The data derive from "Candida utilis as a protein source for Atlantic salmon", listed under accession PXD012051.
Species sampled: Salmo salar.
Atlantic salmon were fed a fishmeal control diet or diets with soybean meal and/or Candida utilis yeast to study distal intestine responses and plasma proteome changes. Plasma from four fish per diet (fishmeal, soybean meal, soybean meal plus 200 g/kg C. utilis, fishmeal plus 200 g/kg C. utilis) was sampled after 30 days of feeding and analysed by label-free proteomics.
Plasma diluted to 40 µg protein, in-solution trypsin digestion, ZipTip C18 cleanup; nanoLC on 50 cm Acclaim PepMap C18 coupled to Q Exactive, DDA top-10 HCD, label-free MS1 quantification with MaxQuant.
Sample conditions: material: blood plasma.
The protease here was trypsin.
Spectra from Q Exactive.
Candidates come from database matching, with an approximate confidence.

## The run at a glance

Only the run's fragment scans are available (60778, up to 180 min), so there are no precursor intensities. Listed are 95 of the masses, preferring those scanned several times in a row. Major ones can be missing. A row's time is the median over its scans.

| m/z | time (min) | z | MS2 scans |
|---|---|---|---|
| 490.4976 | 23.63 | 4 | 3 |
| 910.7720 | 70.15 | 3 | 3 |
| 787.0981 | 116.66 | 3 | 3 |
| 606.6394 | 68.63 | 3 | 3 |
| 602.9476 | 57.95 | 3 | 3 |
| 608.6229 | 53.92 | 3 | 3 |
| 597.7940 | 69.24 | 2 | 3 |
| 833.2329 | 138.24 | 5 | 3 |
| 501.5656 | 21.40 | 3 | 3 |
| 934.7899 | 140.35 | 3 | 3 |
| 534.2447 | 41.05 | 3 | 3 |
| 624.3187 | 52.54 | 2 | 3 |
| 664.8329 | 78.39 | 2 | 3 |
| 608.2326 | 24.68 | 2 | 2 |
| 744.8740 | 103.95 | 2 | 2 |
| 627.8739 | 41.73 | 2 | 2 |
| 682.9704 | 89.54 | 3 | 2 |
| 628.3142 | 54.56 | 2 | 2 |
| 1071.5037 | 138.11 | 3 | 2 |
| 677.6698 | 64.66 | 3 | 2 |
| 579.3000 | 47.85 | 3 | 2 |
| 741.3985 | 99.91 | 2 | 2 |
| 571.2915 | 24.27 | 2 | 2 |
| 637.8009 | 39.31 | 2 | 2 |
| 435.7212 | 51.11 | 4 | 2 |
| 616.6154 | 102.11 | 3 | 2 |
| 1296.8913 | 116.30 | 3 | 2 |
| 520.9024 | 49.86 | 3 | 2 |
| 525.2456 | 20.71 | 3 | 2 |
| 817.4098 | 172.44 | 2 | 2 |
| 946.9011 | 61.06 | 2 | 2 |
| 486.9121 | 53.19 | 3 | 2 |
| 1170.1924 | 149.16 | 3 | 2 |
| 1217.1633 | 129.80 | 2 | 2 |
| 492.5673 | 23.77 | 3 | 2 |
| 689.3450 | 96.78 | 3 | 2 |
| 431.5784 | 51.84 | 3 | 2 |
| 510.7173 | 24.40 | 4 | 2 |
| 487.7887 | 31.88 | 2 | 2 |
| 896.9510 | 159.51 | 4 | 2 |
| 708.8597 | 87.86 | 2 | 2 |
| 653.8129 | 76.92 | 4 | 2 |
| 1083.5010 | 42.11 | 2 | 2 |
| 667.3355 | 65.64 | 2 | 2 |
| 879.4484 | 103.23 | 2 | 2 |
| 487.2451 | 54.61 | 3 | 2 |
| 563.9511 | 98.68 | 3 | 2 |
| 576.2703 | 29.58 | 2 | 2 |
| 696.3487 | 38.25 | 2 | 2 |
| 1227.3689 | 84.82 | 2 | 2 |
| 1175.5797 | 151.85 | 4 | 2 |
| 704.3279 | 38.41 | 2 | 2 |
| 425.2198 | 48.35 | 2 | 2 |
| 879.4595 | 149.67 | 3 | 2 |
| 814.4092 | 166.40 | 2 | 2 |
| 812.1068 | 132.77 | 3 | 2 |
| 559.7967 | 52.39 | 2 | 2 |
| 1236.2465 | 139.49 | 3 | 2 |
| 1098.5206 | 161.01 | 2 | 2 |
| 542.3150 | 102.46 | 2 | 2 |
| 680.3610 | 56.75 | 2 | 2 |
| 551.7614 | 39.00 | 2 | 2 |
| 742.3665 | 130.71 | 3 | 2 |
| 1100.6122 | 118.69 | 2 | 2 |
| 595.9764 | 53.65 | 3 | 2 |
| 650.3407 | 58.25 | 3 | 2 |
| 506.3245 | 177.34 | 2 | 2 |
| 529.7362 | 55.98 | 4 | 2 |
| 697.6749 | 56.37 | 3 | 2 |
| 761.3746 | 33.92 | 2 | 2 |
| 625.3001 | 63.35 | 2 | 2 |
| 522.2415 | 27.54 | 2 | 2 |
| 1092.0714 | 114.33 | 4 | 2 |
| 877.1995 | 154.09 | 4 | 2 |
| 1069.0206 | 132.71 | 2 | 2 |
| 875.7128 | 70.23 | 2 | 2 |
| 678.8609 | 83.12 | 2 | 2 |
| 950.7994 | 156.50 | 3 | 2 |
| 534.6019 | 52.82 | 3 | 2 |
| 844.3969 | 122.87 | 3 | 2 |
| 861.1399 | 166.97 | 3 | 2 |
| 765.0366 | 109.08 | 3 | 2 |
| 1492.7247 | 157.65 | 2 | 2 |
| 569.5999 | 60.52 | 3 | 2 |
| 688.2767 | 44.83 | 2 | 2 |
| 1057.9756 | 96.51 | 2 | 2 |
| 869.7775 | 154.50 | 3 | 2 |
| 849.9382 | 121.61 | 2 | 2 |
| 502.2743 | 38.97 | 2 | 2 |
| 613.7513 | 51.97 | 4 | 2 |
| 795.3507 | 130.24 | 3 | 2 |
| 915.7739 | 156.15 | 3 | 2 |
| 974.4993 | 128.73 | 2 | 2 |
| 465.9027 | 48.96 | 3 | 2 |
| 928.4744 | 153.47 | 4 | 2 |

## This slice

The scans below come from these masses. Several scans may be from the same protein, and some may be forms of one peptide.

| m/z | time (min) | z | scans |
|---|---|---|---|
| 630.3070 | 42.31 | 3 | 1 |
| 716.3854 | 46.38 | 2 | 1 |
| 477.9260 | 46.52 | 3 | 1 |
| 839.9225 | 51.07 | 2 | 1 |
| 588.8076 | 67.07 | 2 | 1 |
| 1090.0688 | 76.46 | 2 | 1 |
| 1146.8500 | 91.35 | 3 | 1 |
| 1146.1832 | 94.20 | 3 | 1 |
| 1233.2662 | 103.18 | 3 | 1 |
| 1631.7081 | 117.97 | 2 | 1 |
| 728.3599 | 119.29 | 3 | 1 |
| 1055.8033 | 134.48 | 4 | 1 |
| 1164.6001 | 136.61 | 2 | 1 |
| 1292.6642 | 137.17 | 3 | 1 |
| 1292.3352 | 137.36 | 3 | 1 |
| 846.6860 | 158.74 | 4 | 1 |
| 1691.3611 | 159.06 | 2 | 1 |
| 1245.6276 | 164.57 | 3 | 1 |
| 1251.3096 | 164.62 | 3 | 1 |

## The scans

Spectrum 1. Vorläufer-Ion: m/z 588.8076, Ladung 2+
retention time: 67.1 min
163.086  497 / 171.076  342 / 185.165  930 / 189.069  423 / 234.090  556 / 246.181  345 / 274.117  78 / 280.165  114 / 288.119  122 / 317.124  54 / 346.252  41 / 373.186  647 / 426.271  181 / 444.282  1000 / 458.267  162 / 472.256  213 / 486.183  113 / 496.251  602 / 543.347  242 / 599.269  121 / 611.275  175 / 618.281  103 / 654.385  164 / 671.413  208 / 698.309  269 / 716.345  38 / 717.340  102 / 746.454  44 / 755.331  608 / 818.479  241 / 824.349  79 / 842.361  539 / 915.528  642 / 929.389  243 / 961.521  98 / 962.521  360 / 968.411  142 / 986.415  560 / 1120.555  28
Matches:
1. C(cam)TPFQVPTVK - 99%
What each peak is: y2 246.181 | y4 444.282 | y5 543.347 | y6 671.413 | y7 818.479 | y8 915.528 | y8++ 458.267 | y4-H2O 426.271 | y6-NH3 654.385 | a2 234.090 | internal-PFQ 373.186 | internal-PFQV 472.256

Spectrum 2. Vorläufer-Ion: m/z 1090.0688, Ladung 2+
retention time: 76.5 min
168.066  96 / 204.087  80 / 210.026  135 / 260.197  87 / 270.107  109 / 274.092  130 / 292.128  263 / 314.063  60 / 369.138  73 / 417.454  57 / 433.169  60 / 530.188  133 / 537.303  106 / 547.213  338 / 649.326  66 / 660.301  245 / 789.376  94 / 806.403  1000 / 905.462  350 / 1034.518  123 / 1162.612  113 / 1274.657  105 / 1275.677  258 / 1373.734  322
Matches:
1. LLYQEEQLKEVPGDYNIK - 90%
What each peak is: y2 260.197 | y4 537.303 | y7 806.403 | y9 1034.518 | y10 1162.612 | b10 1274.657 | b11 1373.734 | y7-NH3 789.376 | internal-PGD 270.107 | internal-YQ 292.128 | internal-PGDY 433.169 | internal-PGDYN 547.213 | internal-PGDYNI 660.301

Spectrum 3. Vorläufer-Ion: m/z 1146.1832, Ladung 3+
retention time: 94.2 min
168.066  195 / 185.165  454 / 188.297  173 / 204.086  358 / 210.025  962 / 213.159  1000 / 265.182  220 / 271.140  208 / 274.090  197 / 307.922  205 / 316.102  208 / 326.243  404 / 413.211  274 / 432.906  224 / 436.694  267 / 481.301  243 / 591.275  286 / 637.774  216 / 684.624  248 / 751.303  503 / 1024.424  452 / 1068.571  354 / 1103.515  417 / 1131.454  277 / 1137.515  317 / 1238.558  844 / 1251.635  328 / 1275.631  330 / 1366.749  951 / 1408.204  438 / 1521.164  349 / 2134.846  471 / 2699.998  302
Matches:
1. VILAESDQFTAKPC(cam)EGC(cam)QYTLC(cam)LC(cam)AEESR with an M+1 precursor - 85%
What each peak is: y5 591.275 | y6 751.303 | y8 1024.424 | y9 1137.515 | y10 1238.558 | b2 213.159 | b3 326.243 | a2 185.165

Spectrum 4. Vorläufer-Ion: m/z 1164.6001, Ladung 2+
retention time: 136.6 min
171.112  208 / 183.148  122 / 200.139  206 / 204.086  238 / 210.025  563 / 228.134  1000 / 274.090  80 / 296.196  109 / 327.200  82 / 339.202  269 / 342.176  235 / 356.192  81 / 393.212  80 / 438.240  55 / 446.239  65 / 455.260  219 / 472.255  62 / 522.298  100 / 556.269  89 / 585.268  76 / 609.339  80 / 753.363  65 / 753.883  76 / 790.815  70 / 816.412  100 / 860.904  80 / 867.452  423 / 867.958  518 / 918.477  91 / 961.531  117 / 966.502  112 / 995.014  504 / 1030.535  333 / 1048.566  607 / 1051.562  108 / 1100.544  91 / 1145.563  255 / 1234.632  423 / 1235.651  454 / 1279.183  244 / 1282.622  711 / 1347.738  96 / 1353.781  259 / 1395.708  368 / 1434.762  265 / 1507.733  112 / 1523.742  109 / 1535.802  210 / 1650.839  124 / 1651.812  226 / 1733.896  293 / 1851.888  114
Matches:
1. GIASFSLDTSLWSSESVSLLAR with an M+2 precursor - 90%
What each peak is: y9 961.531 | y10 1048.566 | y11 1234.632 | y12 1347.738 | y13 1434.762 | y14 1535.802 | y15 1650.839 | b2 171.112 | y10-H2O 1030.535

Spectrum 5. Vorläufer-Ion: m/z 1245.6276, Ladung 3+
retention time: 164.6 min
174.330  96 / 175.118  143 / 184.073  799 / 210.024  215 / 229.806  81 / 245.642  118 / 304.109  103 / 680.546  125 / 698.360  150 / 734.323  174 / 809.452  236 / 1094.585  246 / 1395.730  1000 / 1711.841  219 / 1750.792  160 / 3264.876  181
Matches:
1. TDSLEVEMTSYVLLALLSGPSMPGFGLDYSTAIVR with an M+2 precursor - 60%
What each peak is: y1 175.118 | y7 809.452 | y10 1094.585 | y13 1395.730 | y13++ 698.360 | b3 304.109

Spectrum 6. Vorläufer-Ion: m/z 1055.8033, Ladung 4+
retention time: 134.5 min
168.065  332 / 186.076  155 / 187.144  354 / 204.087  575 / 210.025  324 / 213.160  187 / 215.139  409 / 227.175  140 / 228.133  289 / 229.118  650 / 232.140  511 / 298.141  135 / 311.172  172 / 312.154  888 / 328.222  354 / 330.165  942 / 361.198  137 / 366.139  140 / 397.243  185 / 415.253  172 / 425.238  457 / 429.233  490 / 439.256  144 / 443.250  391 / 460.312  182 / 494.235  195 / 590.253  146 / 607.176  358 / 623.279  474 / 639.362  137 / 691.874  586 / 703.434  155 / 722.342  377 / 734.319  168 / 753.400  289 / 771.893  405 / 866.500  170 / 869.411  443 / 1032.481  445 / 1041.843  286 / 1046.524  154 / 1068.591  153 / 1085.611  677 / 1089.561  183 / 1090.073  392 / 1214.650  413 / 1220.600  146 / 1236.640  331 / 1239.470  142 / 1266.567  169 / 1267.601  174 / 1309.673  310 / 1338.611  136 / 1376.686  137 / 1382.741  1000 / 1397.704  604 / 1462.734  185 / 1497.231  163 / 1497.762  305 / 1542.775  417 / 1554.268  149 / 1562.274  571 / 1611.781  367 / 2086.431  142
Matches:
1. IDTIVQTLLVEAEGTQETVSHNALLC(cam)PAEGPVEKDISLK with an M+2 precursor - 75%
2. IDTIVQTLLVEAEGTQ(deam)ETVSHNALLC(cam)PAEGPVEKDISLK with an M+1 precursor - 5%
3. IDTIVQTLLVEAEGTQETVSHN(deam)ALLC(cam)PAEGPVEKDISLK with an M+1 precursor - 5%
The extra dalton could be deamidation or an isotope peak.
What each peak is (best match): y4 460.312 | y6 703.434 | y10 1085.611 | y11 1214.650 | y12+++ 429.233 | y13 1382.741 | y13++ 691.874 | y14 1542.775 | y14++ 771.893 | y20++ 1089.561 | y28++ 1497.231 | b2 229.118 | b3 330.165 | b4 443.250 | y10-NH3 1068.591 | y24-NH3++ 1309.673 | b3-H2O 312.154 | b4-H2O 425.238 | b7-H2O 753.400 | b8-H2O 866.500 | a4 415.253 | internal-TI-CO 187.144 | internal-IV 213.160 | internal-TI 215.139 | internal-LL 227.175 | internal-VQ 228.133 | internal-PAE 298.141 | internal-TLL 328.222

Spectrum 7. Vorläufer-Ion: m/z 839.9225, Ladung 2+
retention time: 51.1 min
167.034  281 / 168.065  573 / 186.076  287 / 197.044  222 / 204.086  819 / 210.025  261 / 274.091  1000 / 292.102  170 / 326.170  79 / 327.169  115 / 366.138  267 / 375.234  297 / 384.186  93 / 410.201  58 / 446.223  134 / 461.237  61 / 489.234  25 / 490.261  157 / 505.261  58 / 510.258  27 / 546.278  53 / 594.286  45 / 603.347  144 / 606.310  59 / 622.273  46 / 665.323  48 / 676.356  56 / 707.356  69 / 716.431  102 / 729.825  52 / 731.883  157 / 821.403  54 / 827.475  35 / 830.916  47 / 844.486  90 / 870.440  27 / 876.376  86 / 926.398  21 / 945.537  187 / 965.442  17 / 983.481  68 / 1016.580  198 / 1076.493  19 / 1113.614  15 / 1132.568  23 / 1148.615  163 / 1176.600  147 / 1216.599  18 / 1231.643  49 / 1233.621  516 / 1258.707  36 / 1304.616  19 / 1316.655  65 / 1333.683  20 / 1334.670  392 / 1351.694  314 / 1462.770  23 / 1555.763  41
Matches:
1. TDKTGC(cam)ATQIIDVTR - 99%
What each peak is: y3 375.234 | y4 490.261 | y5 603.347 | y6 716.431 | y7 844.486 | y8 945.537 | y9 1016.580 | y10 1176.600 | y11 1233.621 | y12 1334.670 | y13 1462.770 | y13++ 731.883 | b4 446.223 | b10 1076.493 | b12 1304.616 | y7-NH3 827.475 | y11-NH3 1216.599 | y12-H2O 1316.655 | b3-H2O 327.169 | p-H2O++ 830.916

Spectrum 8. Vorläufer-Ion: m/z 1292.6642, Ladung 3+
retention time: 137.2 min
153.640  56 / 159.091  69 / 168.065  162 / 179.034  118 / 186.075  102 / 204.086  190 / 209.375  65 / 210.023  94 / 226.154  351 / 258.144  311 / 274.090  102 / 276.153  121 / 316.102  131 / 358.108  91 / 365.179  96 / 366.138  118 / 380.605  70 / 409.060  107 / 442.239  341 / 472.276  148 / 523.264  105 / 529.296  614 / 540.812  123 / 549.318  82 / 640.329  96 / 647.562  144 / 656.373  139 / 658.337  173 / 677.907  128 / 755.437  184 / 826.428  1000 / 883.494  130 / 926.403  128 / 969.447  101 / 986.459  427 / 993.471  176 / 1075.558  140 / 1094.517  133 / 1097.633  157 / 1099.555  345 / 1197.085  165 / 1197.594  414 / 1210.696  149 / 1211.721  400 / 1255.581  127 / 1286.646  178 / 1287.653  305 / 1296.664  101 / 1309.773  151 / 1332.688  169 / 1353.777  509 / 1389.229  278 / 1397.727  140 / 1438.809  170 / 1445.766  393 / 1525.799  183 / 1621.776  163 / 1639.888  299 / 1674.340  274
Matches:
1. GRIDTIVQTLLVEAEGTQ(deam)ETVSHNALLC(cam)PAEGPVEK - 45%
2. GRIDTIVQTLLVEAEGTQETVSHNALLC(cam)PAEGPVEK with an M+1 precursor - 20%
3. GRIDTIVQTLLVEAEGTQETVSHN(deam)ALLC(cam)PAEGPVEK - 5%
What each peak is (best match): y2 276.153 | y4 472.276 | y5 529.296 | y6 658.337 | y8 826.428 | y9 986.459 | y10 1099.555 | y13 1397.727 | y15 1621.776 | b4 442.239 | b6 656.373 | b7 755.437 | b8 883.494 | b10 1097.633 | b10++ 549.318 | b11 1210.696 | b12 1309.773 | b13 1438.809 | b25++ 1332.688 | b26++ 1389.229 | b27++ 1445.766 | b28++ 1525.799 | b31++ 1674.340 | y2-H2O 258.144 | y6-H2O 640.329 | y9-NH3 969.447 | b10-NH3++ 540.812 | p-H2O+++ 1286.646

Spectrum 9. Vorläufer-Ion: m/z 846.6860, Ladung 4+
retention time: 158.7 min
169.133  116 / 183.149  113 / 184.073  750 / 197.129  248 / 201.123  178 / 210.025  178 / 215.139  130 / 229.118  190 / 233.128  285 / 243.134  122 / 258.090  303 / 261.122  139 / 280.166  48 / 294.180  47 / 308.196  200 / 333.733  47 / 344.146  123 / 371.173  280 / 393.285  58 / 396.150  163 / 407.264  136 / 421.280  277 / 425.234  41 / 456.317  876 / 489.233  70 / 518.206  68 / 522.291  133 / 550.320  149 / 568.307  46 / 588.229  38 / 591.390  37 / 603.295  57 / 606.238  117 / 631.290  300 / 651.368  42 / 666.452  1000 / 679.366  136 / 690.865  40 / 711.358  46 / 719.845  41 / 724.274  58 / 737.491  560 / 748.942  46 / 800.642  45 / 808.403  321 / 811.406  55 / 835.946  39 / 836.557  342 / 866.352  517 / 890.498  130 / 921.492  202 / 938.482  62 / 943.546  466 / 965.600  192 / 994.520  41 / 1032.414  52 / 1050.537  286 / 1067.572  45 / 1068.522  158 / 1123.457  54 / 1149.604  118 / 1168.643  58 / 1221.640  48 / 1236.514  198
Matches:
1. VEDFDPYPC(cam)LPYPPIIEEELEVAPLPVLK with an M+2 precursor - 90%
What each peak is: y4 456.317 | y6 666.452 | y6++ 333.733 | y7 737.491 | y8 836.557 | y9 965.600 | y17++ 943.546 | b2 229.118 | b3 344.146 | b5 606.238 | b7 866.352 | b10 1236.514 | b5-H2O 588.229 | a2 201.123 | internal-PV-CO 169.133 | internal-PV 197.129 | internal-IE-CO 215.139 | internal-PY-CO 233.128 | internal-IE 243.134 | internal-PC(cam) 258.090 | internal-PY 261.122 | internal-PPI 308.196 | internal-PC(cam)L 371.173 | internal-PLPV 407.264 | internal-PPII 421.280 | internal-PYPC(cam) 518.206 | internal-PPIIE 550.320 | internal-PYPPI 568.307 | internal-PYPC(cam)L 631.290 | internal-PPIIEE 679.366 | internal-PIIEEE 711.358

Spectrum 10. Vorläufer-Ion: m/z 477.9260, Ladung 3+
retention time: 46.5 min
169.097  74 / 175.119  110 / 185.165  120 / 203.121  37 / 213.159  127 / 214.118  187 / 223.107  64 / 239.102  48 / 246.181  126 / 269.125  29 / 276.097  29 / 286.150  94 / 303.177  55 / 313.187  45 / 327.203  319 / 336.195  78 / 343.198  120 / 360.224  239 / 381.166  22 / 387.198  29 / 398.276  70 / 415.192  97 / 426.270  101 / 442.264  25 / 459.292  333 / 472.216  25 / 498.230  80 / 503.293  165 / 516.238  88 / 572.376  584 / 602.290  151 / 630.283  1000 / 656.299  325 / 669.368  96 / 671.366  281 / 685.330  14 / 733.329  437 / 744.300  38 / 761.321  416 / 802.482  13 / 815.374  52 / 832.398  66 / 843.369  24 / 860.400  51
Matches:
1. REETNMVIVNVK - 99%
What each peak is: y2 246.181 | y3 360.224 | y4 459.292 | y5 572.376 | y7 802.482 | b2 286.150 | b3 415.192 | b4 516.238 | b5 630.283 | b6 761.321 | b6++ 381.166 | b7 860.400 | y3-NH3 343.198 | y4-NH3 442.264 | b2-NH3 269.125 | b4-H2O 498.230 | b6-NH3 744.300 | b7-NH3 843.369 | a3 387.198 | a5 602.290 | a6 733.329 | a7 832.398 | internal-VI-CO 185.165 | internal-VI 213.159 | internal-VN 214.118 | internal-VNV 313.187 | internal-IVN 327.203 | internal-VIVN 426.270

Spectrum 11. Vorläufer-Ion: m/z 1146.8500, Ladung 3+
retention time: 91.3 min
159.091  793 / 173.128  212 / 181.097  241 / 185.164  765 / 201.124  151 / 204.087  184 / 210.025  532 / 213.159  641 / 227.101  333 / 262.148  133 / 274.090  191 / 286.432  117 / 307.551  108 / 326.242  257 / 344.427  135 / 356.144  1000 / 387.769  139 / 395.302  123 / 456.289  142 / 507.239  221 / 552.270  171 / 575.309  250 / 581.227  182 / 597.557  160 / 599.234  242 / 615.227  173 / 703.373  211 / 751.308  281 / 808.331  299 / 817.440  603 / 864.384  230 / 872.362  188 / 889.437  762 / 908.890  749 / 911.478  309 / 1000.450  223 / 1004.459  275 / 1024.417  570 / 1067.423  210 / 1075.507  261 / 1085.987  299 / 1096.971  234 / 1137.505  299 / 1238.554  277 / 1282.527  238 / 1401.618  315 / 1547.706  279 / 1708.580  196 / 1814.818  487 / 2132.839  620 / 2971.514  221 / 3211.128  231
Matches:
1. VILAESDQFTAKPC(cam)EGC(cam)QYTLC(cam)LC(cam)AEESR with an M+3 precursor - 85%
What each peak is: y2 262.148 | y6 751.308 | y7 864.384 | y8 1024.417 | y9 1137.505 | y10 1238.554 | y11 1401.618 | y17 2132.839 | b2 213.159 | b3 326.242 | a2 185.164

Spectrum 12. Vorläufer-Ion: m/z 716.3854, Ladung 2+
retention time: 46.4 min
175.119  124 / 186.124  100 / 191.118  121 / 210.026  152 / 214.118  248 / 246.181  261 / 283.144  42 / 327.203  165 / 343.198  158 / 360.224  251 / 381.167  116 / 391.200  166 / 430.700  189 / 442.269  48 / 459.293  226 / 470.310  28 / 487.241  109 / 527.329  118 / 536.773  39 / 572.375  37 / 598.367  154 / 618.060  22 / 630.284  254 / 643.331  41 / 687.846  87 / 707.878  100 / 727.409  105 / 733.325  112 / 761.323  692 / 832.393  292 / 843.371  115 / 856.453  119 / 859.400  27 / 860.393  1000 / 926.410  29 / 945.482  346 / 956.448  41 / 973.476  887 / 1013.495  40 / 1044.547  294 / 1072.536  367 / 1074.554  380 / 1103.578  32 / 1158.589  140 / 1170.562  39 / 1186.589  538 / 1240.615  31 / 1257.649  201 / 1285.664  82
Same neutral mass as scan 10, in a different charge state and at about the same time. The peaks in common include that scan's b5, b6, b6++, b7, y2, y3, y4 and y5.
Matches:
1. REETNMVIVNVK - 99%
What each peak is: y2 246.181 | y3 360.224 | y4 459.293 | y5 572.375 | b5 630.284 | b6 761.323 | b6++ 381.167 | b7 860.393 | b7++ 430.700 | b8 973.476 | b8++ 487.241 | b9 1072.536 | b9++ 536.773 | b10 1186.589 | b11 1285.664 | b11++ 643.331 | y3-NH3 343.198 | y4-NH3 442.269 | y11-H2O 1257.649 | b7-NH3 843.371 | b8-NH3 956.448 | a6 733.325 | a7 832.393 | a8 945.482 | a9 1044.547 | a10 1158.589 | p-NH3++ 707.878 | internal-VN-CO 186.124 | internal-VN 214.118 | internal-IVN 327.203

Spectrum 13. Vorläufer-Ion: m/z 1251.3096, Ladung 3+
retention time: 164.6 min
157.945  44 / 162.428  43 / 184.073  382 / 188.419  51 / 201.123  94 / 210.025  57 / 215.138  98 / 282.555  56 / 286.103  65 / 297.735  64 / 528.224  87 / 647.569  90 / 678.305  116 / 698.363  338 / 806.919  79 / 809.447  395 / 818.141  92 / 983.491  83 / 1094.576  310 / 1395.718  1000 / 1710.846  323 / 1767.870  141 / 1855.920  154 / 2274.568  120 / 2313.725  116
Matches:
1. TDSLEVEM(ox)TSYVLLALLSGPSMPGFGLDYSTAIVR with an M+3 precursor - 60%
What each peak is: y7 809.447 | y10 1094.576 | y13 1395.718 | y13++ 698.363 | y16 1710.846 | y17 1767.870 | b3-H2O 286.103 | b5-H2O 528.224 | internal-SL 201.123

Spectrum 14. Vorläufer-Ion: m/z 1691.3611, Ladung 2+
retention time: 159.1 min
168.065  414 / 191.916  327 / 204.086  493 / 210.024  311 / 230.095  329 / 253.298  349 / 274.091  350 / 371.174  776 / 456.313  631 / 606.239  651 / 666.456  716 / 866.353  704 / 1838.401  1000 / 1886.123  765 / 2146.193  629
Matches:
1. VEDFDPYPC(cam)LPYPPIIEEELEVAPLPVLK - 60%
What each peak is: y4 456.313 | y6 666.456 | y17 1886.123 | y19 2146.193 | b5 606.239 | b7 866.353 | internal-PC(cam)L 371.174

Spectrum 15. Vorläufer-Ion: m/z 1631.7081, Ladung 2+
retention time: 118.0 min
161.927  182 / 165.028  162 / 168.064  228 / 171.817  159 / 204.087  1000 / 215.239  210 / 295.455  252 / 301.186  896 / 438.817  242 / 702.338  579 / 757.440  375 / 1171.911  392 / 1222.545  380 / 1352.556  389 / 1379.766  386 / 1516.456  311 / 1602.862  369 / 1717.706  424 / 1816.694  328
Matches:
1. GSMVQDDEIDAPVSVAYMMSETSDAGASDGPK with an M+2 precursor - 60%
What each peak is: y3 301.186 | y8 702.338 | y14 1352.556 | y17 1717.706

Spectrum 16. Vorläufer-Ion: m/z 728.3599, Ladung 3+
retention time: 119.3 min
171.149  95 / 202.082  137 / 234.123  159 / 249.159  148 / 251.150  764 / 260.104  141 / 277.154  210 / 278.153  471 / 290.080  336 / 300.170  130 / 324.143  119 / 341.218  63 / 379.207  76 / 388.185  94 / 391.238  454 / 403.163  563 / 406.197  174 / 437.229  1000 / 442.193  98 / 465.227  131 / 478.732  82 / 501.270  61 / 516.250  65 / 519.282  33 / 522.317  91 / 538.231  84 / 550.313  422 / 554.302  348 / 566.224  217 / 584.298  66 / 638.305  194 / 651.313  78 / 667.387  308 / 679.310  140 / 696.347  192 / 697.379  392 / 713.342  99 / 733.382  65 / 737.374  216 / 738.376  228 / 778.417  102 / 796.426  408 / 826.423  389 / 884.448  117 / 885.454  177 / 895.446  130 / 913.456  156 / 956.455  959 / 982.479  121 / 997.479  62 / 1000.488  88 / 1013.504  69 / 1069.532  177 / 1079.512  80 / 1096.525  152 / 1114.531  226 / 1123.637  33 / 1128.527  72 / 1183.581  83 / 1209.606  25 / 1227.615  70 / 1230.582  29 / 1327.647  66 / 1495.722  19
Matches:
1. LHWLFESSNIC(cam)ELYLMK - 99%
What each peak is: y2 278.153 | y3 391.238 | y4 554.302 | y5 667.387 | y6 796.426 | y7 956.455 | y7++ 478.732 | y8 1069.532 | y9 1183.581 | b2 251.150 | b3 437.229 | b4 550.313 | b5 697.379 | b6 826.423 | b7 913.456 | b8 1000.488 | b9 1114.531 | b10 1227.615 | y6-H2O 778.417 | b7-H2O 895.446 | b8-H2O 982.479 | b9-H2O 1096.525 | b10-H2O 1209.606 | a4 522.317 | internal-SN 202.082 | internal-LY-CO 249.159 | internal-LY 277.154 | internal-C(cam)E 290.080 | internal-WL 300.170 | internal-HW 324.143 | internal-ELY-H2O 388.185 | internal-IC(cam)E 403.163 | internal-ELY 406.197 | internal-IC(cam)EL 516.250 | internal-ELYL 519.282 | internal-C(cam)ELY 566.224 | internal-HWLF 584.298

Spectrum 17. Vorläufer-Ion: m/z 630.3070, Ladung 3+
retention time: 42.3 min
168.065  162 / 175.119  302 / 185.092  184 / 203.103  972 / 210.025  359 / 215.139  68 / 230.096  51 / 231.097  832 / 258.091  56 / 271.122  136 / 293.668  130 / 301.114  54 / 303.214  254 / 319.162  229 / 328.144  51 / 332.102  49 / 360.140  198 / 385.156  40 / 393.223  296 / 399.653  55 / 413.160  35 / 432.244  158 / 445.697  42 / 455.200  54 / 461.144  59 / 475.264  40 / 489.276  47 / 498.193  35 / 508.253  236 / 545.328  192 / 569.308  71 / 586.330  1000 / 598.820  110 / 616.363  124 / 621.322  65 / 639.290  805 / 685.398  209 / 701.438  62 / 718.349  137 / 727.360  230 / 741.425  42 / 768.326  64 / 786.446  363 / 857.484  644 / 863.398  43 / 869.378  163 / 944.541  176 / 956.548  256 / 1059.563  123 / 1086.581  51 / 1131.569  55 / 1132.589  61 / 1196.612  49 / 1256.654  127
Matches:
1. TEELC(cam)GNEVATVPEKGR - 99%
What each peak is: y1 175.119 | y4 489.276 | y5 586.330 | y5++ 293.668 | y6 685.398 | y7 786.446 | y8 857.484 | y9 956.548 | y12 1256.654 | b2 231.097 | b3 360.140 | y5-NH3 569.308 | a2 203.103 | internal-GNE 301.114 | internal-C(cam)GN 332.102 | internal-C(cam)GNE 461.144

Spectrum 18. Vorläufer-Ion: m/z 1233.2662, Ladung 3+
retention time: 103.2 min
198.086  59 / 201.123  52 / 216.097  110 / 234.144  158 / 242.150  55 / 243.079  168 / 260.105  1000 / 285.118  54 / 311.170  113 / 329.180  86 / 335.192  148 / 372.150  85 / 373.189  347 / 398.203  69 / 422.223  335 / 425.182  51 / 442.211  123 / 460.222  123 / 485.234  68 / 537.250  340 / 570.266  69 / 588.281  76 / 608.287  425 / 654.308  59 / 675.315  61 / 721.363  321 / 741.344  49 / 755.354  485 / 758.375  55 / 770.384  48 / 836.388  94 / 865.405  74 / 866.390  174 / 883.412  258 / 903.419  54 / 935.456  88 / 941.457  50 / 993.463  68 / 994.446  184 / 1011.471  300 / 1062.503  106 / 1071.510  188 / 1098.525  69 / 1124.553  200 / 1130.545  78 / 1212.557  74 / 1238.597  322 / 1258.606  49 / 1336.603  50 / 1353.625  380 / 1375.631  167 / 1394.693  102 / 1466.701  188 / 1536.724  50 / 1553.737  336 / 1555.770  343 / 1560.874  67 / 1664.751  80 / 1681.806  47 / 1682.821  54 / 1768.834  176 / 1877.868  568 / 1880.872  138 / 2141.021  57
Matches: unidentified

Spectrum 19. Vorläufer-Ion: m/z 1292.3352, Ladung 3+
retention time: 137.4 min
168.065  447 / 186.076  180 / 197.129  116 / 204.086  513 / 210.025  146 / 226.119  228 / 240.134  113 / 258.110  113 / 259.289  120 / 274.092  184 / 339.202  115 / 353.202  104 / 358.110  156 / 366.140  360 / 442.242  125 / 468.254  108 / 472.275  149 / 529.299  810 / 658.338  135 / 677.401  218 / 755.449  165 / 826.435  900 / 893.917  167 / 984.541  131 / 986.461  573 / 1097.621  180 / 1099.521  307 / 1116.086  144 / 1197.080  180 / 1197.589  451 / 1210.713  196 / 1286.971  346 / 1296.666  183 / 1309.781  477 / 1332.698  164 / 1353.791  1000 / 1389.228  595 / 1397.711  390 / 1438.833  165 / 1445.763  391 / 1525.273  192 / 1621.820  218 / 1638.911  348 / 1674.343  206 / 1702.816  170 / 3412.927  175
Matches:
1. GRIDTIVQTLLVEAEGTQETVSHNALLC(cam)PAEGPVEK - 90%
What each peak is: y4 472.275 | y5 529.299 | y6 658.338 | y8 826.435 | y9 986.461 | y13 1397.711 | y15 1621.820 | b4 442.242 | b7 755.449 | b9 984.541 | b10 1097.621 | b11 1210.713 | b12 1309.781 | b13 1438.833 | b15 1638.911 | b24++ 1296.666 | b28++ 1525.273 | internal-PV 197.129 | internal-QE 258.110

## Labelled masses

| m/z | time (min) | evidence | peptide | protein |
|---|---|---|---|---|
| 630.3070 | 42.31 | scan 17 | TEELC(cam)GNEVATVPEKGR | Alpha-2-macroglobulin (A0ABM3DLD8) |
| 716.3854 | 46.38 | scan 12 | REETNMVIVNVK | Alpha-2-macroglobulin (A0ABM3DLD8) |
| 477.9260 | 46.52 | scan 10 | REETNMVIVNVK | Alpha-2-macroglobulin (A0ABM3DLD8) |
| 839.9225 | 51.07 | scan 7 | TDKTGC(cam)ATQIIDVTR | Alpha-2-macroglobulin (A0ABM3DLD8) |
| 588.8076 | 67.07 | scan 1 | C(cam)TPFQVPTVK | Alpha-2-macroglobulin (A0ABM3DLD8) |
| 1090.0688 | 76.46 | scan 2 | LLYQEEQLKEVPGDYNIK | Alpha-2-macroglobulin (A0ABM3DLD8) |
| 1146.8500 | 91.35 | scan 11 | VILAESDQFTAKPC(cam)EGC(cam)QYTLC(cam)LC(cam)AEESR with an M+3 precursor | Alpha-2-macroglobulin (A0ABM3DLD8) |
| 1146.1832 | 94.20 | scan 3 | VILAESDQFTAKPC(cam)EGC(cam)QYTLC(cam)LC(cam)AEESR with an M+1 precursor | Alpha-2-macroglobulin (A0ABM3DLD8) |
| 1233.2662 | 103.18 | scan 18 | unassigned | - |
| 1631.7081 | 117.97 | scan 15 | GSMVQDDEIDAPVSVAYMMSETSDAGASDGPK with an M+2 precursor (uncertain) | Alpha-2-macroglobulin (A0ABM3DLD8), if the peptide is right |
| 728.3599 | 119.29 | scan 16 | LHWLFESSNIC(cam)ELYLMK | Alpha-2-macroglobulin (A0ABM3DLD8) |
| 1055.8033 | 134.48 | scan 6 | IDTIVQTLLVEAEGTQETVSHNALLC(cam)PAEGPVEKDISLK with an M+2 precursor (uncertain) | Alpha-2-macroglobulin (A0ABM3DLD8) |
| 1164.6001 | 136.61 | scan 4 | GIASFSLDTSLWSSESVSLLAR with an M+2 precursor | Alpha-2-macroglobulin (A0ABM3DLD8) |
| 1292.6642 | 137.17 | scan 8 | GRIDTIVQTLLVEAEGTQ(deam)ETVSHNALLC(cam)PAEGPVEK (only a guess) | Alpha-2-macroglobulin (A0ABM3DLD8), if the peptide is right |
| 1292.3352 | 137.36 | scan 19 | GRIDTIVQTLLVEAEGTQETVSHNALLC(cam)PAEGPVEK | Alpha-2-macroglobulin (A0ABM3DLD8) |
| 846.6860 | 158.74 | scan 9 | VEDFDPYPC(cam)LPYPPIIEEELEVAPLPVLK with an M+2 precursor | Alpha-2-macroglobulin (A0ABM3DLD8) |
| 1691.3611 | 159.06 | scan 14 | VEDFDPYPC(cam)LPYPPIIEEELEVAPLPVLK (uncertain) | Alpha-2-macroglobulin (A0ABM3DLD8), if the peptide is right |
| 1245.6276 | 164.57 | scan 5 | TDSLEVEMTSYVLLALLSGPSMPGFGLDYSTAIVR with an M+2 precursor (uncertain) | Alpha-2-macroglobulin (A0ABM3DLD8), if the peptide is right |
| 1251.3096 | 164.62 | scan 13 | TDSLEVEM(ox)TSYVLLALLSGPSMPGFGLDYSTAIVR with an M+3 precursor (uncertain) | Alpha-2-macroglobulin (A0ABM3DLD8), if the peptide is right |

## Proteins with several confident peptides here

- Scans 1, 2, 3, 4, 6, 7, 9, 10, 11, 12, 16, 17 and 19: 11 peptides of Alpha-2-macroglobulin (LOC106580937, A0ABM3DLD8). These scans cover residues 86-95, 274-305, 401-422, 636-664, 853-881, 906-961, 1308-1325 and 1380-1391 of its 1519 residues. Scans 5, 8, 13, 14 and 15 may belong here too.